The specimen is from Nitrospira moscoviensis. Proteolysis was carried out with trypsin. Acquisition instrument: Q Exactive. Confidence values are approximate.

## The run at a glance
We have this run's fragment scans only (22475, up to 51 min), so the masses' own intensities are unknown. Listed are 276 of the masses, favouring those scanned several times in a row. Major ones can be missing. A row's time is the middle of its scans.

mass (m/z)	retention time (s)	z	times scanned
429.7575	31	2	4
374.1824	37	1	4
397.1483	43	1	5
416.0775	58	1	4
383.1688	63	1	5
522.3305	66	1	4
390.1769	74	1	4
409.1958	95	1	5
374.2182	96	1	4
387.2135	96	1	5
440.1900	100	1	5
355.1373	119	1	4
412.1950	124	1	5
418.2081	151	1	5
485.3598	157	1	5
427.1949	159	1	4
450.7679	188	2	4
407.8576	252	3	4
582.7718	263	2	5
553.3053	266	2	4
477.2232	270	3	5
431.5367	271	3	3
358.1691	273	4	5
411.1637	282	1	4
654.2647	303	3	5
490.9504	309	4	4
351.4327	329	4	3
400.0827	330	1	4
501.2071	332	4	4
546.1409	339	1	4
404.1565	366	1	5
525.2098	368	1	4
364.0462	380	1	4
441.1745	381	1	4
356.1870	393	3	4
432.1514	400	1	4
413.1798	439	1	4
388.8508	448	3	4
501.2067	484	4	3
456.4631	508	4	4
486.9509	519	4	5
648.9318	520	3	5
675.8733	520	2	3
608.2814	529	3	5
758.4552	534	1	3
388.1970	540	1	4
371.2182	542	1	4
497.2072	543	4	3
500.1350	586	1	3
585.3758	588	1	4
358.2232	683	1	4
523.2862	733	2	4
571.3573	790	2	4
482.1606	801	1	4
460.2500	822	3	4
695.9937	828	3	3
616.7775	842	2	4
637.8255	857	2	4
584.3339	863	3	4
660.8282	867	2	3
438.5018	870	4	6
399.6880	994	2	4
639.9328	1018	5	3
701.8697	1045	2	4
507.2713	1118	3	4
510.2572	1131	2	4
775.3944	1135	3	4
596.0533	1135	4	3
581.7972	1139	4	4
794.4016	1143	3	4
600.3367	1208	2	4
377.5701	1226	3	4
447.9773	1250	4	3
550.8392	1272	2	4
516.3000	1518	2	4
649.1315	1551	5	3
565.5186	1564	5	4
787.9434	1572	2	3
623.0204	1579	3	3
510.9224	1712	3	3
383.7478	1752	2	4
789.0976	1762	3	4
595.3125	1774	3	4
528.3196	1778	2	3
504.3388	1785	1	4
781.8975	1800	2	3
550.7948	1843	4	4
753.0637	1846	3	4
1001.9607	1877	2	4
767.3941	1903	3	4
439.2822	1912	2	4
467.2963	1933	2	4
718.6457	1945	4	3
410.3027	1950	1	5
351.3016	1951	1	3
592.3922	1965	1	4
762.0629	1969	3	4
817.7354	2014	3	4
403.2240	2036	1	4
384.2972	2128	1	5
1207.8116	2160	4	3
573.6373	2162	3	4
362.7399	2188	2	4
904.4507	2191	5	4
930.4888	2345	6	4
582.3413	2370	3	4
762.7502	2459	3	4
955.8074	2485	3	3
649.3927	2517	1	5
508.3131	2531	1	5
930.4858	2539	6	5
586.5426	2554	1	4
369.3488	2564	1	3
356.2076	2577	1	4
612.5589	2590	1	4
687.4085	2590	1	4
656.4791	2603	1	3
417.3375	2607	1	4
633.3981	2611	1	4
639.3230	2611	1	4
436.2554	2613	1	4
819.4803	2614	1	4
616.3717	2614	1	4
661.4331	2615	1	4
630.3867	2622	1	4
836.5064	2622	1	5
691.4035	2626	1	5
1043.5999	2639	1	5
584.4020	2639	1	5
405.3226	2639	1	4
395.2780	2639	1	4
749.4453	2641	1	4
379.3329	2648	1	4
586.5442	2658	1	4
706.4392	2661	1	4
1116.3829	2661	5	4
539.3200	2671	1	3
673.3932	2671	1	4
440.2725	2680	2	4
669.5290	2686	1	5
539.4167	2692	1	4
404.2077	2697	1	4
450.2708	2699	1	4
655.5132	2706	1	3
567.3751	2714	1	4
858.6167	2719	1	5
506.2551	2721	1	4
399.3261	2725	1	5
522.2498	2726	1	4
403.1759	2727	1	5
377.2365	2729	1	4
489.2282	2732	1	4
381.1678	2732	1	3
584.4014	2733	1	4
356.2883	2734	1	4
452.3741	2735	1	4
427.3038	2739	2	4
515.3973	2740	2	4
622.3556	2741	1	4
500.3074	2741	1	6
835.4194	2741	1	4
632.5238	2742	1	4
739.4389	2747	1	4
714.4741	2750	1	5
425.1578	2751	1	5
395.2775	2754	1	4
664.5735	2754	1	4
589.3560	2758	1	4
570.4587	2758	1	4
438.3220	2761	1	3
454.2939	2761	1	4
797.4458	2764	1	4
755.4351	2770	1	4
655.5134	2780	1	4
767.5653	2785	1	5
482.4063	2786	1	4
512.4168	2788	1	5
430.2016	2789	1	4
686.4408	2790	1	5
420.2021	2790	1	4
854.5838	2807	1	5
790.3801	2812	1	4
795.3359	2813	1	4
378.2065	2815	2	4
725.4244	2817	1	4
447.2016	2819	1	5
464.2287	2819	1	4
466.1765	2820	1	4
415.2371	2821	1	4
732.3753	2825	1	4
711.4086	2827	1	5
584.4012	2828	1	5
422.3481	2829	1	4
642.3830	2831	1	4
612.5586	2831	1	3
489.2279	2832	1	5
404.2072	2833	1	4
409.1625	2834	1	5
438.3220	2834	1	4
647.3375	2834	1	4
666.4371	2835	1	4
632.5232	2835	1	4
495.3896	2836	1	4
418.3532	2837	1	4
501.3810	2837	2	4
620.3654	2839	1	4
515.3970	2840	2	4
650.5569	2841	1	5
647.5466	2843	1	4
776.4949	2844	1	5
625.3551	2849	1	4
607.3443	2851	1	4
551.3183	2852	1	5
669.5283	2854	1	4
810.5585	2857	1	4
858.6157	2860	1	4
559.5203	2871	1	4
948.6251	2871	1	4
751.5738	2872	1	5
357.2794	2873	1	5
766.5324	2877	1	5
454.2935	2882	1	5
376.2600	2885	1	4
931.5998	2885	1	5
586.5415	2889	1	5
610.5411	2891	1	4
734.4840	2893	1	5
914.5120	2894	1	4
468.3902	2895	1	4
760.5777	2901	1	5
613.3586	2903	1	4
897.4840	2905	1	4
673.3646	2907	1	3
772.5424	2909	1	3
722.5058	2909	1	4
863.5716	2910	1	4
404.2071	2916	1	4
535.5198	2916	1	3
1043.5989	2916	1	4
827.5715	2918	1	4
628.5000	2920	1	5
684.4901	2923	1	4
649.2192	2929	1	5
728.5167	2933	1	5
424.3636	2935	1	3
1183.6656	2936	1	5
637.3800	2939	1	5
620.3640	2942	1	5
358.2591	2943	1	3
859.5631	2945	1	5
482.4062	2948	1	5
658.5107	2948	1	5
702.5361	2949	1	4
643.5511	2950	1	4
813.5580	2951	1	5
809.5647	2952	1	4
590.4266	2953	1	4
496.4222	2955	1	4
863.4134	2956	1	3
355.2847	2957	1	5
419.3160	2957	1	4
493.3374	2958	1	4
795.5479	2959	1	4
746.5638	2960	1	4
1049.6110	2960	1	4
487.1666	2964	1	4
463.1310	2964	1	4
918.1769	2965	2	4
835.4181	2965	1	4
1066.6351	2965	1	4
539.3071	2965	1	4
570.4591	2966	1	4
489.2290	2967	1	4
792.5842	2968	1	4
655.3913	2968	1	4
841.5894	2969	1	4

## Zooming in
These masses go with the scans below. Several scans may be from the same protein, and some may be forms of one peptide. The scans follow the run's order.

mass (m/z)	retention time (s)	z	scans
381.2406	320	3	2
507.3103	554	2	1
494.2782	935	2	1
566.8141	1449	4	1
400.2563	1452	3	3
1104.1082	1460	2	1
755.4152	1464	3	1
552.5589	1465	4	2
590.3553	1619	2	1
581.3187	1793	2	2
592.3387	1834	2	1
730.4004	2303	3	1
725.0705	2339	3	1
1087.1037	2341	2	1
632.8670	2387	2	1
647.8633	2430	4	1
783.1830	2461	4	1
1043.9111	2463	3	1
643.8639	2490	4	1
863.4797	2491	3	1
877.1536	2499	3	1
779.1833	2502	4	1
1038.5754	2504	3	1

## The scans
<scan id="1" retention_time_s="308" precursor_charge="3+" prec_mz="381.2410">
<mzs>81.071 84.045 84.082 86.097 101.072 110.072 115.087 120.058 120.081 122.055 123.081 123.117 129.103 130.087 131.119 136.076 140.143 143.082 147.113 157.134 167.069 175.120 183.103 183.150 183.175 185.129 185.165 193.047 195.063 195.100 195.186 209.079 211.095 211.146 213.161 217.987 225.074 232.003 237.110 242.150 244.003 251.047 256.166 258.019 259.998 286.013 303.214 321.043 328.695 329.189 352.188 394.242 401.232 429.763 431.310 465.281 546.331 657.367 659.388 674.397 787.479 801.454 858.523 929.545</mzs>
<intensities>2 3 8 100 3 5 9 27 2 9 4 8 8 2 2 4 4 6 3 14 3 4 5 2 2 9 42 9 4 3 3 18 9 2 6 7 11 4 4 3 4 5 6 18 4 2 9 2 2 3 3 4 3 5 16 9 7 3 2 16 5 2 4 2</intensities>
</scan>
Hits:
#1 VIAAIQDKRK | 99%
From: Multifunctional fusion protein (rplJL, A0A0K2G9H7)
Fragment assignments:
| m/z | ion |
|---|---|
| 84.045 | imm(Q-NH3) |
| 84.082 | imm(K-NH3) |
| 86.097 | imm(L/I) |
| 101.072 | imm(Q) |
| 115.087 | internal-AA-CO |
| 129.103 | y1-H2O |
| 130.087 | y1-NH3 |
| 143.082 | internal-AA |
| 147.113 | y1 |
| 157.134 | internal-IA-CO |
| 185.129 | internal-IA |
| 185.165 | a2 |
| 213.161 | b2 |
| 242.150 | internal-IQ |
| 256.166 | internal-IAA |
| 303.214 | y2 |
| 328.695 | y5-H2O++ |
| 329.189 | y5-NH3++ |
| 394.242 | y6++ |
| 429.763 | y7++ |
| 431.310 | y3 |
| 465.281 | y8++ |
| 546.331 | y4 |
| 657.367 | y5-NH3 |
| 674.397 | y5 |
| 787.479 | y6 |
| 858.523 | y7 |
| 929.545 | y8 |

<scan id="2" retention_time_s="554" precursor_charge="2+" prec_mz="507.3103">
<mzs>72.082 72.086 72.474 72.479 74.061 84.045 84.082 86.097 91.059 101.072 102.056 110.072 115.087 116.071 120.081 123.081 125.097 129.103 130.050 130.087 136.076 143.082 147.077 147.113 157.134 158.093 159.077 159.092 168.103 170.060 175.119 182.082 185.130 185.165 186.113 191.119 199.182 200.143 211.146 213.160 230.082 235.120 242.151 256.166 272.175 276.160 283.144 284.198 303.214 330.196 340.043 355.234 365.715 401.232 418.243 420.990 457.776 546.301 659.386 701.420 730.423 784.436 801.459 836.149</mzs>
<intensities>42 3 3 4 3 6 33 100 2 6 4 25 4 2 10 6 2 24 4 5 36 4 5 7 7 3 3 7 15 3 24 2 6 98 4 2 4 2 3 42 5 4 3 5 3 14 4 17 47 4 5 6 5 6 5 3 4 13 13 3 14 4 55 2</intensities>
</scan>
Compared with scan 1, this peptide measures about 128.10 Da lighter. Recurring here: that scan's b2. Moved by the same mass: that scan's y2 to 175.119 (y1 here), y3 to 303.214 (y2 here), y4 to 418.243 (y3 here), y5 to 546.301 (y4 here), y6 to 659.386 (y5 here).
Hits:
#1 VIAAIQDKR | 99%
From: Multifunctional fusion protein (rplJL, A0A0K2G9H7)
Fragment assignments:
| m/z | ion |
|---|---|
| 72.082 | imm(V) |
| 84.045 | imm(Q-NH3) |
| 84.082 | imm(K-NH3) |
| 86.097 | imm(L/I) |
| 101.072 | imm(Q) |
| 115.087 | internal-AA-CO |
| 143.082 | internal-AA |
| 157.134 | internal-IA-CO |
| 158.093 | y1-NH3 |
| 175.119 | y1 |
| 185.130 | internal-IA |
| 185.165 | a2 |
| 213.160 | b2 |
| 242.151 | internal-IQ |
| 256.166 | internal-IAA |
| 284.198 | b3 |
| 303.214 | y2 |
| 330.196 | y5++ |
| 355.234 | b4 |
| 365.715 | y6++ |
| 401.232 | y7++ |
| 418.243 | y3 |
| 457.776 | y8++ |
| 546.301 | y4 |
| 659.386 | y5 |
| 730.423 | y6 |
| 784.436 | y7-NH3 |
| 801.459 | y7 |

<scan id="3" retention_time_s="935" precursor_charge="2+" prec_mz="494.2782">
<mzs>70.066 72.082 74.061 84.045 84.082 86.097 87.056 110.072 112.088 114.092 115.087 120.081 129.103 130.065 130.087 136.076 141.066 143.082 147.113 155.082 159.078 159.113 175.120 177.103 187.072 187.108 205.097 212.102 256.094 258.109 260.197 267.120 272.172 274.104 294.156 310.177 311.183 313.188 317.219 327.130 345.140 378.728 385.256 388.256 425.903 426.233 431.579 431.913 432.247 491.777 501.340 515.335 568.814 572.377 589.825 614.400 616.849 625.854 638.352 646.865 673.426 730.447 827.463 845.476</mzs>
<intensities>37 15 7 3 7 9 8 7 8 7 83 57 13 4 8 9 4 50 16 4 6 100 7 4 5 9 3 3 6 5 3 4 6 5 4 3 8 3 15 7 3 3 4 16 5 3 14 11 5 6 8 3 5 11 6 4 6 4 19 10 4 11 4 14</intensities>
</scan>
Hits:
#1 AADGTALAGLK | 99%
From: Multifunctional fusion protein (rplJL, A0A0K2G9H7)
Fragment assignments:
| m/z | ion |
|---|---|
| 74.061 | imm(T) |
| 84.082 | imm(K-NH3) |
| 86.097 | imm(L/I) |
| 115.087 | a2 |
| 129.103 | y1-H2O |
| 130.087 | y1-NH3 |
| 143.082 | b2 |
| 147.113 | y1 |
| 256.094 | internal-DGT-H2O |
| 258.109 | b3 |
| 260.197 | y2 |
| 274.104 | internal-DGT |
| 313.188 | internal-ALAG |
| 317.219 | y3 |
| 345.140 | internal-ADGT |
| 388.256 | y4 |
| 501.340 | y5 |
| 572.377 | y6 |
| 673.426 | y7 |
| 730.447 | y8 |
| 827.463 | y9-H2O |
| 845.476 | y9 |

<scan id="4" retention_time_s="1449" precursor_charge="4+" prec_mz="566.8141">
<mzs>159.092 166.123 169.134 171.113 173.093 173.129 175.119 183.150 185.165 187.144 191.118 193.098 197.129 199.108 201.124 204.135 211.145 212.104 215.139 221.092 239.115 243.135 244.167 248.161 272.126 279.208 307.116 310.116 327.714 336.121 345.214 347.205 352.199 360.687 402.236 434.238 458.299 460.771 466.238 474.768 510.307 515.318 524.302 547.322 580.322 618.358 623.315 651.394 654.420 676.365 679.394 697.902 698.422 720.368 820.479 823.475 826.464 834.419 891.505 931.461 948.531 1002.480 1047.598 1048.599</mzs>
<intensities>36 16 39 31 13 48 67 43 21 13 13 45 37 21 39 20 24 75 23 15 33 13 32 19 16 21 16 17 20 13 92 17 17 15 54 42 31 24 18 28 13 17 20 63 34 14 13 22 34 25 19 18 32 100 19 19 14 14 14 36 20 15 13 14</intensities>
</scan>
Hits:
#1 THLK[Carbamidomethyl]GPTGVVIGYDDPVLPTK | 35%
#2 anything else | 65%
From: Multifunctional fusion protein (rplJL, A0A0K2G9H7), if the peptide is right
Fragment assignments:
| m/z | ion |
|---|---|
| 239.115 | b2 |
| 248.161 | y2 |
| 327.714 | y6++ |
| 345.214 | y3 |
| 352.199 | b3 |
| 458.299 | y4 |
| 474.768 | b9++ |
| 524.302 | b10++ |
| 654.420 | y6 |
| 948.531 | b9 |
| 1047.598 | b10 |
| 1048.599 | b10 isotope |

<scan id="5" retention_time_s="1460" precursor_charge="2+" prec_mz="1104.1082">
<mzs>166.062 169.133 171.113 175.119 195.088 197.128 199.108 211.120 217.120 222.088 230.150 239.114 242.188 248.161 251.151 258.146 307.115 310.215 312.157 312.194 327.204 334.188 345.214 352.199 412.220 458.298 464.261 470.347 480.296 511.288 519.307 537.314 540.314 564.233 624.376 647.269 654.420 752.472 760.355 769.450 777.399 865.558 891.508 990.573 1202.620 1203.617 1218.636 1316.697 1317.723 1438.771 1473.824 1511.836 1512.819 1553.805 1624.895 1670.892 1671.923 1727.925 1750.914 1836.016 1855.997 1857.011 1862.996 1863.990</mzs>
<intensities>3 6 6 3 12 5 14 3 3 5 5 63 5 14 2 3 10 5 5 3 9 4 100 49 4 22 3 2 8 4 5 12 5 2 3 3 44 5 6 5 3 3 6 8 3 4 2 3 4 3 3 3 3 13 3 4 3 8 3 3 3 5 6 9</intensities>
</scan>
Hits:
#1 THLKGPTGVVIGYDDPVLPTK | 99%
From: Multifunctional fusion protein (rplJL, A0A0K2G9H7)
Fragment assignments:
| m/z | ion |
|---|---|
| 169.133 | internal-PV-CO |
| 171.113 | internal-IG |
| 197.128 | internal-PV |
| 199.108 | internal-PT |
| 211.120 | a2 |
| 230.150 | y2-H2O |
| 239.114 | b2 |
| 242.188 | internal-LK |
| 248.161 | y2 |
| 251.151 | internal-HL |
| 258.146 | internal-TGV |
| 310.215 | internal-PVL |
| 312.157 | internal-DPV |
| 312.194 | internal-LPT |
| 327.204 | y3-H2O |
| 334.188 | b3-H2O |
| 345.214 | y3 |
| 352.199 | b3 |
| 458.298 | y4 |
| 480.296 | b4 |
| 519.307 | b5-H2O |
| 537.314 | b5 |
| 654.420 | y6 |
| 769.450 | y7 |
| 777.399 | b15++ |
| 891.508 | b9 |
| 990.573 | b10 |
| 1316.697 | y12 |
| 1438.771 | b14 |
| 1553.805 | b15 |
| 1670.892 | y16 |
| 1727.925 | y17 |
| 1855.997 | y18 |
| 1857.011 | y18 isotope |
| 1862.996 | b18 |
| 1863.990 | b18 isotope |

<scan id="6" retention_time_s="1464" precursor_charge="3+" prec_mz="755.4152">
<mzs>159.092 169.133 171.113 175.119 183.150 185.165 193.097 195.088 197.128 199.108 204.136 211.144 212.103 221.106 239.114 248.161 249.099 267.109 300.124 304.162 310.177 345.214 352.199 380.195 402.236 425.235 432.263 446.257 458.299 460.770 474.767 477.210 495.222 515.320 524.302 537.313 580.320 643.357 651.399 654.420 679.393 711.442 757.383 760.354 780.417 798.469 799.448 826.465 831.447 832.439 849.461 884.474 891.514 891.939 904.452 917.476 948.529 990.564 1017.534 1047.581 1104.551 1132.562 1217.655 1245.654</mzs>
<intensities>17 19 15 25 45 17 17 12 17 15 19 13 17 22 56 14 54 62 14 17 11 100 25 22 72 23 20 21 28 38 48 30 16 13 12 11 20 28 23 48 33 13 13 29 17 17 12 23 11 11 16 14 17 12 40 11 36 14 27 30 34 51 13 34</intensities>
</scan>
Hits: unknown

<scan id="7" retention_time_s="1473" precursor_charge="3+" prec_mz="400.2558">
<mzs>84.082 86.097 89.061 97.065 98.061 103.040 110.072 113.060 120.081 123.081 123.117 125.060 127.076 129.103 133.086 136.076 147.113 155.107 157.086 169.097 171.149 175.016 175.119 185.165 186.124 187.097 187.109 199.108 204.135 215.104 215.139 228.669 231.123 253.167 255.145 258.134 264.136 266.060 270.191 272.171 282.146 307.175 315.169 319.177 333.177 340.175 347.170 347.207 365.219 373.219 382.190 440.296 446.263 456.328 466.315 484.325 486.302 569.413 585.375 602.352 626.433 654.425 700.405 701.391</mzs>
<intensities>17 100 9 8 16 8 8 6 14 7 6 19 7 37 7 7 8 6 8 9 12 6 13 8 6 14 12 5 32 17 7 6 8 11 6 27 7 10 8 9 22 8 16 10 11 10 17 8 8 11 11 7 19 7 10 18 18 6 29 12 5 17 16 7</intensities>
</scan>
Hits:
#1 IRITIGVLEGK | 99%
From: Multifunctional fusion protein (rplJL, A0A0K2G9H7)
Fragment assignments:
| m/z | ion |
|---|---|
| 84.082 | imm(K-NH3) |
| 86.097 | imm(L/I) |
| 129.103 | y1-H2O |
| 147.113 | y1 |
| 186.124 | y2-H2O |
| 187.109 | y2-NH3 |
| 204.135 | y2 |
| 253.167 | b2-NH3 |
| 270.191 | b2 |
| 315.169 | y3-H2O |
| 333.177 | y3 |
| 446.263 | y4 |
| 456.328 | a4 |
| 466.315 | b4-H2O |
| 484.325 | b4 |
| 602.352 | y6 |
| 626.433 | a6 |
| 654.425 | b6 |

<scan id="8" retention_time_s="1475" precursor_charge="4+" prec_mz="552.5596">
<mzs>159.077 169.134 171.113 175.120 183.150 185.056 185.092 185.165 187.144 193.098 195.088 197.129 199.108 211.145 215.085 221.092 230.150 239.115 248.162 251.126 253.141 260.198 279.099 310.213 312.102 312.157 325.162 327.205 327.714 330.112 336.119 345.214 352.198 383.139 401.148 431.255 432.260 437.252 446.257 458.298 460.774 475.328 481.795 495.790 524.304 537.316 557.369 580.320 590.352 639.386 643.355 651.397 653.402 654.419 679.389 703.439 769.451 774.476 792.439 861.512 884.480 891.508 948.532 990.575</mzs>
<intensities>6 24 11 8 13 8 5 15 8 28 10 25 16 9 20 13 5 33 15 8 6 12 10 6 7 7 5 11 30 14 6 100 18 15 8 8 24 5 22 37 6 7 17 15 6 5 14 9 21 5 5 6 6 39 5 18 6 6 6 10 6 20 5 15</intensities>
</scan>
The same neutral mass as scan 5, in a different charge state and at about the same time. Recurring here: that scan's b5, b9, b10, y2, y3, y4, y6 and y7.
Hits:
#1 THLKGPTGVVIGYDDPVLPTK | 99%
From: Multifunctional fusion protein (rplJL, A0A0K2G9H7)
Fragment assignments:
| m/z | ion |
|---|---|
| 159.077 | internal-TG |
| 169.134 | internal-PV-CO |
| 171.113 | internal-IG |
| 183.150 | internal-LP-CO |
| 193.098 | internal-GY-CO |
| 197.129 | internal-PV |
| 199.108 | internal-PT |
| 211.145 | internal-LP |
| 221.092 | internal-GY |
| 230.150 | y2-H2O |
| 239.115 | b2 |
| 248.162 | y2 |
| 279.099 | internal-YD |
| 310.213 | internal-PVL |
| 312.157 | internal-DPV |
| 327.205 | y3-H2O |
| 327.714 | y6++ |
| 336.119 | internal-GYD |
| 345.214 | y3 |
| 352.198 | b3 |
| 437.252 | b9-H2O++ |
| 446.257 | b9++ |
| 458.298 | y4 |
| 495.790 | b10++ |
| 537.316 | b5 |
| 557.369 | y5 |
| 654.419 | y6 |
| 769.451 | y7 |
| 792.439 | b8 |
| 884.480 | y8 |
| 891.508 | b9 |
| 990.575 | b10 |

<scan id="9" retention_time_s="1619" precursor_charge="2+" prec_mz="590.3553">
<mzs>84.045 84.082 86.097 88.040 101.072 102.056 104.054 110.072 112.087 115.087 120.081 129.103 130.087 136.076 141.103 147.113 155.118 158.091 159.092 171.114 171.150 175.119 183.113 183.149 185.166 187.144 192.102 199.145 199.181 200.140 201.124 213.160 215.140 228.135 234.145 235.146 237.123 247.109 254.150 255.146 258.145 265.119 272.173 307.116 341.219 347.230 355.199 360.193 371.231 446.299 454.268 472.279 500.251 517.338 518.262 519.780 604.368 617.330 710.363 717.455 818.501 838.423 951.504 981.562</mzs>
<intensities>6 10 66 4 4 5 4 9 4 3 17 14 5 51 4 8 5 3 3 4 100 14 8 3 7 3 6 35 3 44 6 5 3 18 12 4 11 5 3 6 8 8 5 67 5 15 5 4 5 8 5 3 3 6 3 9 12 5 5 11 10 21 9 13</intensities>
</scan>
Hits:
#1 VVYTLSAVLSK | 99%
From: Multifunctional fusion protein (rplJL, A0A0K2G9H7)
Fragment assignments:
| m/z | ion |
|---|---|
| 84.082 | imm(K-NH3) |
| 86.097 | imm(L/I) |
| 129.103 | y1-H2O |
| 130.087 | y1-NH3 |
| 136.076 | imm(Y) |
| 147.113 | y1 |
| 171.114 | internal-AV |
| 171.150 | a2 |
| 183.113 | internal-LS-H2O |
| 185.166 | internal-VL-CO |
| 187.144 | internal-TL-CO |
| 199.145 | b2 |
| 201.124 | internal-LS |
| 213.160 | internal-VL |
| 215.140 | internal-TL |
| 234.145 | y2 |
| 237.123 | internal-YT-CO |
| 247.109 | internal-YT-H2O |
| 258.145 | internal-SAV |
| 265.119 | internal-YT |
| 347.230 | y3 |
| 371.231 | internal-LSAV |
| 446.299 | y4 |
| 517.338 | y5 |
| 604.368 | y6 |
| 717.455 | y7 |
| 818.501 | y8 |
| 981.562 | y9 |

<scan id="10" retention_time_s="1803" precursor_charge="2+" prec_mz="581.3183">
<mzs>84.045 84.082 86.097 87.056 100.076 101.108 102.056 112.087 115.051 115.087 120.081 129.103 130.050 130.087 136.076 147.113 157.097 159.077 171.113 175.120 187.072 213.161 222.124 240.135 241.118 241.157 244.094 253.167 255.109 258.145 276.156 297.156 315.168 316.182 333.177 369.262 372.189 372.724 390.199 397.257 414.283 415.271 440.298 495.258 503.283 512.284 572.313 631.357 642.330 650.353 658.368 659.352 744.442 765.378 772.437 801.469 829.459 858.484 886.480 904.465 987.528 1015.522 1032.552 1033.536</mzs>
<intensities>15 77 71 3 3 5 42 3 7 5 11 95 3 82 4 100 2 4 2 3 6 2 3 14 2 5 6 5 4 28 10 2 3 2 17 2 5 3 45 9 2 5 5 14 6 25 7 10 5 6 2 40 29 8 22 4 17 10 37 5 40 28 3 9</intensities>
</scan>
Hits:
#1 [Formyl]-VLRDFIGGEK | 90%
From: Multifunctional fusion protein (rplJL, A0A0K2G9H7)
Fragment assignments:
| m/z | ion |
|---|---|
| 84.045 | imm(E-H2O) |
| 84.082 | imm(K-NH3) |
| 86.097 | imm(L/I) |
| 87.056 | internal-GG-CO |
| 100.076 | a1 |
| 101.108 | imm(K) |
| 102.056 | imm(E) |
| 112.087 | imm(R-NH3) |
| 115.051 | internal-GG |
| 120.081 | imm(F) |
| 129.103 | y1-H2O |
| 130.087 | y1-NH3 |
| 147.113 | y1 |
| 159.077 | internal-GE-CO |
| 171.113 | internal-IG |
| 187.072 | internal-GE |
| 213.161 | a2 |
| 241.157 | b2 |
| 244.094 | internal-GGE |
| 258.145 | y2-H2O |
| 276.156 | y2 |
| 315.168 | y3-H2O |
| 333.177 | y3 |
| 369.262 | a3 |
| 372.189 | y4-H2O |
| 390.199 | y4 |
| 397.257 | b3 |
| 495.258 | b4-NH3 |
| 503.283 | y5 |
| 512.284 | b4 |
| 572.313 | precursor-H2O++ |
| 631.357 | a5 |
| 642.330 | b5-NH3 |
| 650.353 | y6 |
| 659.352 | b5 |
| 744.442 | a6 |
| 765.378 | y7 |
| 772.437 | b6 |
| 801.469 | a7 |
| 829.459 | b7 |
| 858.484 | a8 |
| 886.480 | b8 |
| 987.528 | a9 |
| 1015.522 | b9 |

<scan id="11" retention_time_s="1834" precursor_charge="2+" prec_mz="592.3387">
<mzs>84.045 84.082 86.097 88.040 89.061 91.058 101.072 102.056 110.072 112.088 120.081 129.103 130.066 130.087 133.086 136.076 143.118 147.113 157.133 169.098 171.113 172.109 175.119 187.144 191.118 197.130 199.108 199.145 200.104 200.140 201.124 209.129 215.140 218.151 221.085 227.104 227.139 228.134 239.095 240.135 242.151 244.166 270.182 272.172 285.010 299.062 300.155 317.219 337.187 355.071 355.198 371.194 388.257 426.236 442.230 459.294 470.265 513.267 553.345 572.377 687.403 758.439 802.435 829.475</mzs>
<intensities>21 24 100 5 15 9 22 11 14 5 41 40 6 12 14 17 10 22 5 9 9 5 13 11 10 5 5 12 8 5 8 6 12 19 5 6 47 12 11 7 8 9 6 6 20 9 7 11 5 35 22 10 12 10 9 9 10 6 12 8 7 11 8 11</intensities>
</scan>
Hits:
#1 [Formyl]-VVQAADLAAVAK | 85%
#2 anything else | 15%
From: Multifunctional fusion protein (rplJL, A0A0K2G9H7)
Fragment assignments:
| m/z | ion |
|---|---|
| 84.045 | imm(Q-NH3) |
| 84.082 | imm(K-NH3) |
| 86.097 | imm(L/I) |
| 88.040 | imm(D) |
| 101.072 | imm(Q) |
| 129.103 | y1-H2O |
| 130.087 | y1-NH3 |
| 147.113 | y1 |
| 199.145 | a2 |
| 200.140 | y2-H2O |
| 201.124 | y2-NH3 |
| 209.129 | b2-H2O |
| 218.151 | y2 |
| 227.139 | b2 |
| 242.151 | internal-AAV |
| 300.155 | internal-ADL |
| 317.219 | y3 |
| 337.187 | b3-H2O |
| 355.198 | b3 |
| 371.194 | internal-AADL |
| 388.257 | y4 |
| 426.236 | b4 |
| 459.294 | y5 |
| 470.265 | y10-H2O++ |
| 572.377 | y6 |
| 687.403 | y7 |
| 758.439 | y8 |
| 829.475 | y9 |

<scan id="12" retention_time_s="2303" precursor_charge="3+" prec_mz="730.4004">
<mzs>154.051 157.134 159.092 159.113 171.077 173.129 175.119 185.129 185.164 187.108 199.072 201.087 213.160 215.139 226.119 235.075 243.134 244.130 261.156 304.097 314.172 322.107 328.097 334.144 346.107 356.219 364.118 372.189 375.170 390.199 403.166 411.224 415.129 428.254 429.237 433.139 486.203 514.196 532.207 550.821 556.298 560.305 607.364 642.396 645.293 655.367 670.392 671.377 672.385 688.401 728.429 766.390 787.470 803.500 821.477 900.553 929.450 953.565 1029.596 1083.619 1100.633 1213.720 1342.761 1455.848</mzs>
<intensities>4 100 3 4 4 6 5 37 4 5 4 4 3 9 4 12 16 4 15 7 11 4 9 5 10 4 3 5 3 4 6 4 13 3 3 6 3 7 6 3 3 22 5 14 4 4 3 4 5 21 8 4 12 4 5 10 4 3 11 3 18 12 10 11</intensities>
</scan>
Hits:
#1 AIESM[Oxidation]SVLELAELVKGLENK | 99%
From: Multifunctional fusion protein (rplJL, A0A0K2G9H7)
Fragment assignments:
| m/z | ion |
|---|---|
| 157.134 | a2 |
| 159.113 | internal-SV-CO |
| 185.129 | b2 |
| 185.164 | internal-VL-CO |
| 187.108 | internal-SV |
| 201.087 | internal-AE |
| 213.160 | internal-VL |
| 215.139 | internal-IE-CO |
| 235.075 | internal-SM[Oxidation] |
| 243.134 | internal-IE |
| 244.130 | y2-NH3 |
| 261.156 | y2 |
| 304.097 | internal-SM[Oxidation]S-H2O |
| 314.172 | b3 |
| 322.107 | internal-SM[Oxidation]S |
| 334.144 | internal-M[Oxidation]SV |
| 346.107 | internal-ESM[Oxidation]-H2O |
| 356.219 | internal-LEL |
| 364.118 | internal-ESM[Oxidation] |
| 372.189 | y3-H2O |
| 390.199 | y3 |
| 428.254 | internal-KGLE |
| 429.237 | internal-SVLE |
| 550.821 | y10++ |
| 560.305 | y5 |
| 607.364 | y11++ |
| 670.392 | y6-H2O |
| 671.377 | y6-NH3 |
| 688.401 | y6 |
| 728.429 | y13++ |
| 787.470 | y7 |
| 821.477 | y15++ |
| 900.553 | y8 |
| 1029.596 | y9 |
| 1100.633 | y10 |
| 1213.720 | y11 |
| 1342.761 | y12 |
| 1455.848 | y13 |

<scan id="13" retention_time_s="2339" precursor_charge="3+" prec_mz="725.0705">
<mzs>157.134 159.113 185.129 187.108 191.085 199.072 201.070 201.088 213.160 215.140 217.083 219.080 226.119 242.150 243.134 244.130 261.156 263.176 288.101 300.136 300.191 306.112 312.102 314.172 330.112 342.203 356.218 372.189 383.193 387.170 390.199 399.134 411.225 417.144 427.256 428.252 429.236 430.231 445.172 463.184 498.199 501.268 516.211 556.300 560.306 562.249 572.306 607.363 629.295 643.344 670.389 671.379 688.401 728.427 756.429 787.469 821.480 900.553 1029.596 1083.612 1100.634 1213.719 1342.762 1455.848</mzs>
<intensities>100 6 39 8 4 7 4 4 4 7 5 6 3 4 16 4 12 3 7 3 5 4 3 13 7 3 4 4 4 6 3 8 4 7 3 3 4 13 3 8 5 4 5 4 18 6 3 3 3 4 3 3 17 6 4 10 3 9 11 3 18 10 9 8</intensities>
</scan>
Compared with scan 12, the neutral mass is about 15.99 Da lighter. Recurring here: scan 12's y9, y10, y11, y11++, y12, y13, y13++ and y15++.
Hits:
#1 AIESMSVLELAELVKGLENK | 90%
From: Multifunctional fusion protein (rplJL, A0A0K2G9H7)
Fragment assignments:
| m/z | ion |
|---|---|
| 157.134 | a2 |
| 159.113 | internal-SV-CO |
| 185.129 | b2 |
| 187.108 | internal-SV |
| 191.085 | internal-SM-CO |
| 199.072 | internal-ES-H2O |
| 201.070 | internal-SM-H2O |
| 201.088 | internal-AE |
| 213.160 | internal-VL |
| 215.140 | internal-IE-CO |
| 217.083 | internal-ES |
| 219.080 | internal-SM |
| 243.134 | internal-IE |
| 244.130 | y2-NH3 |
| 261.156 | y2 |
| 288.101 | internal-SMS-H2O |
| 300.191 | internal-SVL |
| 306.112 | internal-SMS |
| 314.172 | b3 |
| 342.203 | internal-VLE |
| 356.218 | internal-LEL |
| 372.189 | y3-H2O |
| 383.193 | b4-H2O |
| 390.199 | y3 |
| 427.256 | internal-LELA |
| 428.252 | internal-KGLE |
| 429.236 | internal-SVLE |
| 560.306 | y5 |
| 607.363 | y11++ |
| 670.389 | y6-H2O |
| 671.379 | y6-NH3 |
| 688.401 | y6 |
| 728.427 | y13++ |
| 787.469 | y7 |
| 821.480 | y15++ |
| 900.553 | y8 |
| 1029.596 | y9 |
| 1083.612 | y10-NH3 |
| 1100.634 | y10 |
| 1213.719 | y11 |
| 1342.762 | y12 |
| 1455.848 | y13 |

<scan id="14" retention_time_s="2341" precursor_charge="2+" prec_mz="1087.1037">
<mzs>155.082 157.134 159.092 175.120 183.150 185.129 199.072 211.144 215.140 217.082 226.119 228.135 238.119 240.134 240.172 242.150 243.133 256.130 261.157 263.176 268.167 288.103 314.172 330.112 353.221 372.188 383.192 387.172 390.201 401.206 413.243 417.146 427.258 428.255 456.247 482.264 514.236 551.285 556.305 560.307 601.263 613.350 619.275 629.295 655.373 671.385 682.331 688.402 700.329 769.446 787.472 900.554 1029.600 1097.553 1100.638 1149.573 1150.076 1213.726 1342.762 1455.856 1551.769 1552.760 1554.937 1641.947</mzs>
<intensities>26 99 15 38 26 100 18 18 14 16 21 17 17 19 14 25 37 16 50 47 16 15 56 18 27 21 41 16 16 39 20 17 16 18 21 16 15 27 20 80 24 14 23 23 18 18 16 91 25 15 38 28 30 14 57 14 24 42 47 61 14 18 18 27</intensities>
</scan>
The same neutral mass as scan 13, at another charge and at about the same time. Recurring here: scan 13's y6, y7, y8, y9, y10, y11, y12 and y13.
Hits:
#1 AIESMSVLELAELVKGLENK | 90%
From: Multifunctional fusion protein (rplJL, A0A0K2G9H7)
Fragment assignments:
| m/z | ion |
|---|---|
| 157.134 | a2 |
| 185.129 | b2 |
| 199.072 | internal-ES-H2O |
| 217.082 | internal-ES |
| 261.157 | y2 |
| 314.172 | b3 |
| 372.188 | y3-H2O |
| 383.192 | b4-H2O |
| 390.201 | y3 |
| 401.206 | b4 |
| 413.243 | internal-AELV |
| 427.258 | internal-LELA |
| 428.255 | internal-KGLE |
| 514.236 | b5-H2O |
| 560.307 | y5 |
| 601.263 | b6-H2O |
| 619.275 | b6 |
| 688.402 | y6 |
| 787.472 | y7 |
| 900.554 | y8 |
| 1029.600 | y9 |
| 1100.638 | y10 |
| 1213.726 | y11 |
| 1342.762 | y12 |
| 1455.856 | y13 |
| 1641.947 | y15 |

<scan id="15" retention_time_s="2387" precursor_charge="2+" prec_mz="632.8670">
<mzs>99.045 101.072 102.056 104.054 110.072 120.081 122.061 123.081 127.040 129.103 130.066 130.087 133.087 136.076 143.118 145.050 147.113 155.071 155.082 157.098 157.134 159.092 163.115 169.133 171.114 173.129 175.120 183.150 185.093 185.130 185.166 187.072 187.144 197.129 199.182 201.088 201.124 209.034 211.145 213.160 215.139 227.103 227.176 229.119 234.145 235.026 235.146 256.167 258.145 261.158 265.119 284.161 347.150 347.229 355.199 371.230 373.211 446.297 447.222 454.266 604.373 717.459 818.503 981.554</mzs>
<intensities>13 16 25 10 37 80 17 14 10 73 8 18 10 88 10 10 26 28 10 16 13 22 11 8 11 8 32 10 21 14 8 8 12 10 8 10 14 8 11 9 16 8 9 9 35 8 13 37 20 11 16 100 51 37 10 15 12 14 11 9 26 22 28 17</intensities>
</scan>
Relative to scan 9, the neutral mass is about 85.02 Da heavier. Recurring here: that scan's y1, y2, y3, y4, y6, y7, y8 and y9. Moved by the same mass: that scan's b2 to 284.161 (b3 here).
Hits:
#1 [Formyl]-GVVYTLSAVLSK | 85%
#2 anything else | 15%
From: Multifunctional fusion protein (rplJL, A0A0K2G9H7)
Fragment assignments:
| m/z | ion |
|---|---|
| 129.103 | y1-H2O |
| 130.087 | y1-NH3 |
| 136.076 | imm(Y) |
| 147.113 | y1 |
| 157.098 | a2 |
| 185.093 | b2 |
| 234.145 | y2 |
| 256.167 | a3 |
| 258.145 | internal-SAV |
| 284.161 | b3 |
| 347.229 | y3 |
| 371.230 | internal-LSAV |
| 373.211 | internal-TLSA |
| 446.297 | y4 |
| 447.222 | b4 |
| 604.373 | y6 |
| 717.459 | y7 |
| 818.503 | y8 |
| 981.554 | y9 |

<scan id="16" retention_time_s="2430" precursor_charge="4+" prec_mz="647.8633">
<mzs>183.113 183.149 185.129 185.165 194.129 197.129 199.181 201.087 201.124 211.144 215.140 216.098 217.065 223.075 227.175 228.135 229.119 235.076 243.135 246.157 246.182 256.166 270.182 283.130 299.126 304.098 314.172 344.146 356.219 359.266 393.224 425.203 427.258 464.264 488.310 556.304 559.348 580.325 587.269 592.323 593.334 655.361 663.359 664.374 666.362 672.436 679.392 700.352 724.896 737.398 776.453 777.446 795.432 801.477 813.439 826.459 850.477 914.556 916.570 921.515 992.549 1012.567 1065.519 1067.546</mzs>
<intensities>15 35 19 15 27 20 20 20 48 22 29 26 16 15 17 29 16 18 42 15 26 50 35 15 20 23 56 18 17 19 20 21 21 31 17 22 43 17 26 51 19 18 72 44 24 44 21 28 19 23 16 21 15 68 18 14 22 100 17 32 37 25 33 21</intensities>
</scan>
Hits:
#1 LSQEELIKAIESM[Oxidation]SVLELAELVK | 99%
From: Multifunctional fusion protein (rplJL, A0A0K2G9H7)
Fragment assignments:
| m/z | ion |
|---|---|
| 183.113 | b2-H2O |
| 201.124 | b2 |
| 246.182 | y2 |
| 314.172 | internal-AIE |
| 356.219 | internal-ELI |
| 359.266 | y3 |
| 427.258 | internal-LELA |
| 488.310 | y4 |
| 559.348 | y5 |
| 587.269 | b5 |
| 672.436 | y6 |
| 700.352 | b6 |
| 795.432 | b7-H2O |
| 801.477 | y7 |
| 813.439 | b7 |
| 914.556 | y8 |
| 1012.567 | b9 |

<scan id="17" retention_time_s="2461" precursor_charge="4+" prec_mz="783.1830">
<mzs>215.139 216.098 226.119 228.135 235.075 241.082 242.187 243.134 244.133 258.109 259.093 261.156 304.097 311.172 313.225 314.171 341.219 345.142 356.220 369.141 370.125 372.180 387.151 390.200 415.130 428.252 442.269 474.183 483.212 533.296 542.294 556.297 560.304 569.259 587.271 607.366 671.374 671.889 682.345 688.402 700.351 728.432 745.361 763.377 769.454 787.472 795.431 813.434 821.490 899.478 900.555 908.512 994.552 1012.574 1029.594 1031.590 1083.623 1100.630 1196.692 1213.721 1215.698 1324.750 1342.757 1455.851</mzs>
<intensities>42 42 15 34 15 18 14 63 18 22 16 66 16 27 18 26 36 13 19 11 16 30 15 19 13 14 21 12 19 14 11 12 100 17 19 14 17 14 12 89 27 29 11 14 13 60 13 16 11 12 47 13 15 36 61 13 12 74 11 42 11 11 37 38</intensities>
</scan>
Against scan 16, the neutral mass is about 541.28 Da heavier. Recurring here: that scan's b5, b6, b7 and b9. Shifted by that mass: scan 16's y2 to 787.472 (y7 here), y3 to 900.555 (y8 here), y4 to 1029.594 (y9 here), y5 to 1100.630 (y10 here), y6 to 1213.721 (y11 here).
Hits:
#1 LSQEELIKAIESM[Oxidation]SVLELAELVKGLENK | 99%
From: Multifunctional fusion protein (rplJL, A0A0K2G9H7)
Fragment assignments:
| m/z | ion |
|---|---|
| 215.139 | internal-EL-CO |
| 216.098 | internal-SQ |
| 235.075 | internal-SM[Oxidation] |
| 241.082 | internal-EE-H2O |
| 242.187 | internal-IK |
| 243.134 | internal-EL |
| 244.133 | y2-NH3 |
| 258.109 | internal-QE |
| 259.093 | internal-EE |
| 261.156 | y2 |
| 311.172 | b3-H2O |
| 313.225 | internal-IKA |
| 314.171 | internal-AIE |
| 345.142 | internal-SQE |
| 356.220 | internal-ELI |
| 369.141 | internal-QEE-H2O |
| 372.180 | y3-H2O |
| 387.151 | internal-QEE |
| 390.200 | y3 |
| 428.252 | internal-KGLE |
| 442.269 | y8-NH3++ |
| 474.183 | internal-SQEE |
| 542.294 | y5-H2O |
| 560.304 | y5 |
| 569.259 | b5-H2O |
| 587.271 | b5 |
| 607.366 | y11++ |
| 671.374 | b12++ |
| 671.889 | y12++ |
| 682.345 | b6-H2O |
| 688.402 | y6 |
| 700.351 | b6 |
| 728.432 | y13++ |
| 769.454 | y7-H2O |
| 787.472 | y7 |
| 795.431 | b7-H2O |
| 813.434 | b7 |
| 821.490 | y15++ |
| 900.555 | y8 |
| 994.552 | b9-H2O |
| 1012.574 | b9 |
| 1029.594 | y9 |
| 1083.623 | y10-NH3 |
| 1100.630 | y10 |
| 1196.692 | y11-NH3 |
| 1213.721 | y11 |
| 1215.698 | y22++ |
| 1324.750 | y12-H2O |
| 1342.757 | y12 |
| 1455.851 | y13 |

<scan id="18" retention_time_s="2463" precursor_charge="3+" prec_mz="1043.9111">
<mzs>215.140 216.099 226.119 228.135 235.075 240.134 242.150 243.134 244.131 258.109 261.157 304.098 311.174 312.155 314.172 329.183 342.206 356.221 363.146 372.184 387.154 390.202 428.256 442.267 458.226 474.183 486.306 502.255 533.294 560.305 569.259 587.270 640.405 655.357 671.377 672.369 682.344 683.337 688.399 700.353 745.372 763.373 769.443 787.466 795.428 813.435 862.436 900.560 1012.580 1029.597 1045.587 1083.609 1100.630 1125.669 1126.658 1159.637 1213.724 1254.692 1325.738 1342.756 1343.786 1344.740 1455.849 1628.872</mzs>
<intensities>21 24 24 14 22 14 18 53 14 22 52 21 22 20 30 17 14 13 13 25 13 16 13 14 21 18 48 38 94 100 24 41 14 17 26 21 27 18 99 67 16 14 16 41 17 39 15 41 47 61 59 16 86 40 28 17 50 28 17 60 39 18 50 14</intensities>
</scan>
The same neutral mass as scan 17, at another charge and at about the same time. Shared peaks include that scan's y6, y7, y8, y9, y10, y11, y12 and y13.
Hits:
#1 LSQEELIKAIESM[Oxidation]SVLELAELVKGLENK | 99%
From: Multifunctional fusion protein (rplJL, A0A0K2G9H7)
Fragment assignments:
| m/z | ion |
|---|---|
| 215.140 | internal-EL-CO |
| 216.099 | internal-SQ |
| 235.075 | internal-SM[Oxidation] |
| 243.134 | internal-EL |
| 244.131 | y2-NH3 |
| 258.109 | internal-QE |
| 261.157 | y2 |
| 311.174 | b3-H2O |
| 312.155 | b3-NH3 |
| 314.172 | internal-AIE |
| 329.183 | b3 |
| 342.206 | internal-VLE |
| 356.221 | internal-ELI |
| 372.184 | y3-H2O |
| 387.154 | internal-QEE |
| 390.202 | y3 |
| 442.267 | y8-NH3++ |
| 458.226 | b4 |
| 474.183 | internal-SQEE |
| 560.305 | y5 |
| 569.259 | b5-H2O |
| 587.270 | b5 |
| 671.377 | b12++ |
| 682.344 | b6-H2O |
| 683.337 | b6-NH3 |
| 688.399 | y6 |
| 700.353 | b6 |
| 769.443 | y7-H2O |
| 787.466 | y7 |
| 795.428 | b7-H2O |
| 813.435 | b7 |
| 900.560 | y8 |
| 1012.580 | b9 |
| 1029.597 | y9 |
| 1083.609 | y10-NH3 |
| 1100.630 | y10 |
| 1125.669 | b10 |
| 1213.724 | y11 |
| 1254.692 | b11 |
| 1325.738 | y12-NH3 |
| 1342.756 | y12 |
| 1455.849 | y13 |

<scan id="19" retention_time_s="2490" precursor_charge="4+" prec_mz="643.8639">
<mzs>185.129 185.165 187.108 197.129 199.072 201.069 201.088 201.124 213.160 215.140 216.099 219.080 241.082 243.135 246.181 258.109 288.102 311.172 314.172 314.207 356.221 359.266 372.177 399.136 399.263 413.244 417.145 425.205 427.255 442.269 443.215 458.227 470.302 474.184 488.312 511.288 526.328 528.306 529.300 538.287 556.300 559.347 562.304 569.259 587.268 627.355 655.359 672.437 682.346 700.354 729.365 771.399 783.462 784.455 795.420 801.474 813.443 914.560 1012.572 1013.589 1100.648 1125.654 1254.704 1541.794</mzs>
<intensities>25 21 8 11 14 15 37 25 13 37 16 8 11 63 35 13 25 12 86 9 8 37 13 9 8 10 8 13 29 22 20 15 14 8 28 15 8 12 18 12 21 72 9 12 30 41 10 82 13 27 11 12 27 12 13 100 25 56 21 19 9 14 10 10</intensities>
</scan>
Compared with scan 16, the neutral mass is about 16.00 Da lighter. Recurring here: scan 16's b9, y2, y3, y4, y5, y6, y7 and y8.
Hits:
#1 LSQEELIKAIESMSVLELAELVK | 99%
From: Multifunctional fusion protein (rplJL, A0A0K2G9H7)
Fragment assignments:
| m/z | ion |
|---|---|
| 185.129 | internal-AI |
| 185.165 | internal-VL-CO |
| 187.108 | internal-SV |
| 201.069 | internal-SM-H2O |
| 201.088 | internal-AE |
| 201.124 | b2 |
| 213.160 | internal-VL |
| 215.140 | internal-EL-CO |
| 216.099 | internal-SQ |
| 219.080 | internal-SM |
| 243.135 | internal-EL |
| 246.181 | y2 |
| 258.109 | internal-QE |
| 311.172 | b3-H2O |
| 314.172 | internal-AIE |
| 356.221 | internal-ELI |
| 359.266 | y3 |
| 372.177 | internal-EEL |
| 413.244 | internal-AELV |
| 427.255 | internal-LELA |
| 442.269 | internal-KAIE |
| 443.215 | internal-ELAE |
| 458.227 | b4 |
| 470.302 | y4-H2O |
| 474.184 | internal-SQEE |
| 488.312 | y4 |
| 559.347 | y5 |
| 569.259 | b5-H2O |
| 587.268 | b5 |
| 672.437 | y6 |
| 682.346 | b6-H2O |
| 700.354 | b6 |
| 771.399 | b14-H2O++ |
| 783.462 | y7-H2O |
| 784.455 | y7-NH3 |
| 795.420 | b7-H2O |
| 801.474 | y7 |
| 813.443 | b7 |
| 914.560 | y8 |
| 1012.572 | b9 |
| 1100.648 | y10 |
| 1125.654 | b10 |
| 1254.704 | b11 |
| 1541.794 | b14-H2O |

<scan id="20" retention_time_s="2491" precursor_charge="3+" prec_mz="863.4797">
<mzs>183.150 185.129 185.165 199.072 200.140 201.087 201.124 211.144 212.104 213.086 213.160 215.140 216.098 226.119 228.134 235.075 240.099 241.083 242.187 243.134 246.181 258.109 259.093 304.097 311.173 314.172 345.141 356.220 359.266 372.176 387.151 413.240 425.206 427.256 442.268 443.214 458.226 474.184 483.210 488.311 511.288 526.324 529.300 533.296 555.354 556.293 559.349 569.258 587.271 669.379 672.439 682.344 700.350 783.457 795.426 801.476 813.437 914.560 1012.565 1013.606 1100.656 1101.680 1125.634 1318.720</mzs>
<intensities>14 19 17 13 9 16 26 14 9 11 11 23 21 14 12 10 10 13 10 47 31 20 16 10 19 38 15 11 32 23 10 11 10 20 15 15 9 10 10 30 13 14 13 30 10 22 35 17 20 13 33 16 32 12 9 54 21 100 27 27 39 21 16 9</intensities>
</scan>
The same neutral mass as scan 16, at another charge. Shared peaks include scan 16's b9, y2, y3, y4, y5, y6, y7 and y8.
Hits:
#1 LSQEELIKAIESM[Oxidation]SVLELAELVK | 99%
From: Multifunctional fusion protein (rplJL, A0A0K2G9H7)
Fragment assignments:
| m/z | ion |
|---|---|
| 185.129 | internal-AI |
| 185.165 | internal-VL-CO |
| 200.140 | internal-KA |
| 201.087 | internal-AE |
| 201.124 | b2 |
| 213.160 | internal-VL |
| 215.140 | internal-EL-CO |
| 216.098 | internal-SQ |
| 235.075 | internal-SM[Oxidation] |
| 240.099 | internal-QE-H2O |
| 241.083 | internal-EE-H2O |
| 242.187 | internal-IK |
| 243.134 | internal-EL |
| 246.181 | y2 |
| 258.109 | internal-QE |
| 259.093 | internal-EE |
| 311.173 | b3-H2O |
| 314.172 | internal-AIE |
| 345.141 | internal-SQE |
| 356.220 | internal-ELI |
| 359.266 | y3 |
| 372.176 | internal-EEL |
| 387.151 | internal-QEE |
| 413.240 | internal-AELV |
| 427.256 | internal-LELA |
| 442.268 | internal-KAIE |
| 443.214 | internal-ELAE |
| 458.226 | b4 |
| 474.184 | internal-SQEE |
| 488.311 | y4 |
| 559.349 | y5 |
| 569.258 | b5-H2O |
| 587.271 | b5 |
| 672.439 | y6 |
| 682.344 | b6-H2O |
| 700.350 | b6 |
| 783.457 | y7-H2O |
| 795.426 | b7-H2O |
| 801.476 | y7 |
| 813.437 | b7 |
| 914.560 | y8 |
| 1012.565 | b9 |
| 1100.656 | y10 |
| 1125.634 | b10 |

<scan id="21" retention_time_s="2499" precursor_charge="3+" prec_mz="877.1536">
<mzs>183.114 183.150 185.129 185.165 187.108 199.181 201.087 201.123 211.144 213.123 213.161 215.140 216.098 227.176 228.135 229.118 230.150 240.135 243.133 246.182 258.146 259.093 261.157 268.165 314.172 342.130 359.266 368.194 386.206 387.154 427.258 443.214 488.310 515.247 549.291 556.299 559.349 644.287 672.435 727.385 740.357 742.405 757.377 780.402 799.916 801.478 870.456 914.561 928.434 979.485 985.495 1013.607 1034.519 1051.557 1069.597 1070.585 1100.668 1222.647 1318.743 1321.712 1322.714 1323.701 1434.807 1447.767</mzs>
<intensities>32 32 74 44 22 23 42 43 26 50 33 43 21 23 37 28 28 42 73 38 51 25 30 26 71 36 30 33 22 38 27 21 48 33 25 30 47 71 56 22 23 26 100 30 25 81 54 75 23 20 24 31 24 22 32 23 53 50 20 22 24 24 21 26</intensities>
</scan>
Relative to scan 19, this peptide measures about 57.01 Da heavier. The peaks in common include scan 19's y2, y3, y4, y5, y6, y7, y8 and y10. Moved by the same mass: that scan's b4 to 515.247, b5 to 644.287, b6 to 757.377, b7 to 870.456, b9 to 1069.597.
Hits:
#1 [Carbamidomethyl]-LSQEELIKAIESMSVLELAELVK | 75%
#2 anything else | 25%
From: Multifunctional fusion protein (rplJL, A0A0K2G9H7), if the peptide is right
Fragment assignments:
| m/z | ion |
|---|---|
| 185.129 | internal-AI |
| 185.165 | internal-VL-CO |
| 187.108 | internal-SV |
| 199.181 | internal-LI-CO |
| 201.087 | internal-AE |
| 213.161 | internal-VL |
| 215.140 | internal-EL-CO |
| 216.098 | internal-SQ |
| 227.176 | internal-LI |
| 230.150 | a2 |
| 240.135 | b2-H2O |
| 243.133 | internal-EL |
| 246.182 | y2 |
| 258.146 | b2 |
| 259.093 | internal-EE |
| 314.172 | internal-AIE |
| 359.266 | y3 |
| 368.194 | b3-H2O |
| 386.206 | b3 |
| 387.154 | internal-QEE |
| 427.258 | internal-LELA |
| 443.214 | internal-ELAE |
| 488.310 | y4 |
| 515.247 | b4 |
| 559.349 | y5 |
| 644.287 | b5 |
| 672.435 | y6 |
| 740.357 | b6-NH3 |
| 757.377 | b6 |
| 799.916 | b14-H2O++ |
| 801.478 | y7 |
| 870.456 | b7 |
| 914.561 | y8 |
| 1069.597 | b9 |
| 1100.668 | y10 |
| 1318.743 | y12 |
| 1447.767 | y13 |

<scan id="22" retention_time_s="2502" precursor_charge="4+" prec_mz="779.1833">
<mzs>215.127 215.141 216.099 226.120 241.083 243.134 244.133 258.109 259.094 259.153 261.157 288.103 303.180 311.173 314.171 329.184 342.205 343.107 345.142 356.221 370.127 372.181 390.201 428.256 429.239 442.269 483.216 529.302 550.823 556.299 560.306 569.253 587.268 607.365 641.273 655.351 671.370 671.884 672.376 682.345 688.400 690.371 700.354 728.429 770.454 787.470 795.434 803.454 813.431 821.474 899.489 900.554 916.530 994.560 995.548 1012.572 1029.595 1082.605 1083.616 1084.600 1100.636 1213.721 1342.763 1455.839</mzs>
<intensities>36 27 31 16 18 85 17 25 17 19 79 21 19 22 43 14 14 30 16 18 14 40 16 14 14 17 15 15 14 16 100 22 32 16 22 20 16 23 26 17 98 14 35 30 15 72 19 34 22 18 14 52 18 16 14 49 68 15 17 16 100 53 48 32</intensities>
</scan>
Against scan 17, the neutral mass is about 16.00 Da lighter. Recurring here: that scan's y10, y11, y11++, y12, y12++, y13, y13++ and y15++.
Hits:
#1 LSQEELIKAIESMSVLELAELVKGLENK | 99%
From: Multifunctional fusion protein (rplJL, A0A0K2G9H7)
Fragment assignments:
| m/z | ion |
|---|---|
| 215.141 | internal-EL-CO |
| 216.099 | internal-SQ |
| 241.083 | internal-EE-H2O |
| 243.134 | internal-EL |
| 244.133 | y2-NH3 |
| 258.109 | internal-QE |
| 259.094 | internal-EE |
| 261.157 | y2 |
| 311.173 | b3-H2O |
| 314.171 | internal-AIE |
| 329.184 | b3 |
| 342.205 | internal-VLE |
| 345.142 | internal-SQE |
| 356.221 | internal-ELI |
| 372.181 | internal-EEL |
| 390.201 | y3 |
| 429.239 | internal-SVLE |
| 442.269 | y8-NH3++ |
| 550.823 | y10++ |
| 560.306 | y5 |
| 569.253 | b5-H2O |
| 587.268 | b5 |
| 607.365 | y11++ |
| 671.370 | b12++ |
| 671.884 | y12++ |
| 682.345 | b6-H2O |
| 688.400 | y6 |
| 700.354 | b6 |
| 728.429 | y13++ |
| 787.470 | y7 |
| 795.434 | b7-H2O |
| 813.431 | b7 |
| 821.474 | y15++ |
| 900.554 | y8 |
| 994.560 | b9-H2O |
| 995.548 | b9-NH3 |
| 1012.572 | b9 |
| 1029.595 | y9 |
| 1083.616 | y10-NH3 |
| 1100.636 | y10 |
| 1213.721 | y11 |
| 1342.763 | y12 |
| 1455.839 | y13 |

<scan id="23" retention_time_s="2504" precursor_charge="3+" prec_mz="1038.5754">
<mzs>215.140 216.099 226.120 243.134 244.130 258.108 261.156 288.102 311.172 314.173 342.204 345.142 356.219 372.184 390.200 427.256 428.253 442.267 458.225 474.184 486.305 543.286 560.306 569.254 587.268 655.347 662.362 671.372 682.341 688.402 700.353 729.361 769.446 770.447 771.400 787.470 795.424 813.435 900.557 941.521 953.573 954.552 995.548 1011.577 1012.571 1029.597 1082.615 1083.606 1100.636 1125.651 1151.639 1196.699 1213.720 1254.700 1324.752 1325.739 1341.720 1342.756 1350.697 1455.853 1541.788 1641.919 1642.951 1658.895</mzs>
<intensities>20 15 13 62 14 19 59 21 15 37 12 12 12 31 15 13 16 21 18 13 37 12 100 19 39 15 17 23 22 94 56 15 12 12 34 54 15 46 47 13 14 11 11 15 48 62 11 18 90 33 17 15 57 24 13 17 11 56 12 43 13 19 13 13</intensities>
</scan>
Same neutral mass as scan 22, in a different charge state and at about the same time. The peaks in common include scan 22's y6, y7, y8, y9, y10, y11, y12 and y13.
Hits:
#1 LSQEELIKAIESMSVLELAELVKGLENK | 99%
From: Multifunctional fusion protein (rplJL, A0A0K2G9H7)
Fragment assignments:
| m/z | ion |
|---|---|
| 215.140 | internal-EL-CO |
| 216.099 | internal-SQ |
| 243.134 | internal-EL |
| 244.130 | y2-NH3 |
| 258.108 | internal-QE |
| 261.156 | y2 |
| 311.172 | b3-H2O |
| 314.173 | internal-AIE |
| 342.204 | internal-VLE |
| 345.142 | internal-SQE |
| 356.219 | internal-ELI |
| 372.184 | y3-H2O |
| 390.200 | y3 |
| 427.256 | internal-LELA |
| 428.253 | internal-KGLE |
| 442.267 | y8-NH3++ |
| 458.225 | b4 |
| 474.184 | internal-SQEE |
| 543.286 | y5-NH3 |
| 560.306 | y5 |
| 569.254 | b5-H2O |
| 587.268 | b5 |
| 662.362 | b12-H2O++ |
| 671.372 | b12++ |
| 682.341 | b6-H2O |
| 688.402 | y6 |
| 700.353 | b6 |
| 770.447 | y7-NH3 |
| 771.400 | b14-H2O++ |
| 787.470 | y7 |
| 795.424 | b7-H2O |
| 813.435 | b7 |
| 900.557 | y8 |
| 995.548 | b9-NH3 |
| 1011.577 | y9-H2O |
| 1012.571 | b9 |
| 1029.597 | y9 |
| 1082.615 | y10-H2O |
| 1083.606 | y10-NH3 |
| 1100.636 | y10 |
| 1125.651 | b10 |
| 1196.699 | y11-NH3 |
| 1213.720 | y11 |
| 1254.700 | b11 |
| 1324.752 | y12-H2O |
| 1325.739 | y12-NH3 |
| 1341.720 | b12 |
| 1342.756 | y12 |
| 1455.853 | y13 |
| 1541.788 | b14-H2O |

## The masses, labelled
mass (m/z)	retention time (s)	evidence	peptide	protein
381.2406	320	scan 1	VIAAIQDKRK	rplJL
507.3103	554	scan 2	VIAAIQDKR	rplJL
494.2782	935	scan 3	AADGTALAGLK	rplJL
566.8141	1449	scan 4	THLK[Carbamidomethyl]GPTGVVIGYDDPVLPTK (only a guess)	rplJL, if the peptide is right
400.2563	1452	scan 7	IRITIGVLEGK	rplJL
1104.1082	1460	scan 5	THLKGPTGVVIGYDDPVLPTK	rplJL
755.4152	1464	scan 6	unknown	-
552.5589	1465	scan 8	THLKGPTGVVIGYDDPVLPTK	rplJL
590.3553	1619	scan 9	VVYTLSAVLSK	rplJL
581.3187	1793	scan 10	[Formyl]-VLRDFIGGEK	rplJL
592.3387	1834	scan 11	[Formyl]-VVQAADLAAVAK	rplJL
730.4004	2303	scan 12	AIESM[Oxidation]SVLELAELVKGLENK	rplJL
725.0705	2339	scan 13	AIESMSVLELAELVKGLENK	rplJL
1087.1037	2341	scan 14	AIESMSVLELAELVKGLENK	rplJL
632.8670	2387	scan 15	[Formyl]-GVVYTLSAVLSK	rplJL
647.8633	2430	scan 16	LSQEELIKAIESM[Oxidation]SVLELAELVK	rplJL
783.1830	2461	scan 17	LSQEELIKAIESM[Oxidation]SVLELAELVKGLENK	rplJL
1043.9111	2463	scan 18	LSQEELIKAIESM[Oxidation]SVLELAELVKGLENK	rplJL
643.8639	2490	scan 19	LSQEELIKAIESMSVLELAELVK	rplJL
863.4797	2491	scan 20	LSQEELIKAIESM[Oxidation]SVLELAELVK	rplJL
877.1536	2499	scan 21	[Carbamidomethyl]-LSQEELIKAIESMSVLELAELVK (uncertain)	rplJL, if the peptide is right
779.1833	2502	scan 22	LSQEELIKAIESMSVLELAELVKGLENK	rplJL
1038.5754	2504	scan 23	LSQEELIKAIESMSVLELAELVKGLENK	rplJL

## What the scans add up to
- Scans 1, 2, 3, 5, 7, 8, 9, 10, 11, 12, 13, 14, 15, 16, 17, 18, 19, 20, 22 and 23: 12 peptides of Multifunctional fusion protein (rplJL, A0A0K2G9H7). These scans cover residues 61-102, 107-129, 150-161, 165-174 and 186-213 of its 312 residues. Scans 4 and 21 may belong here too.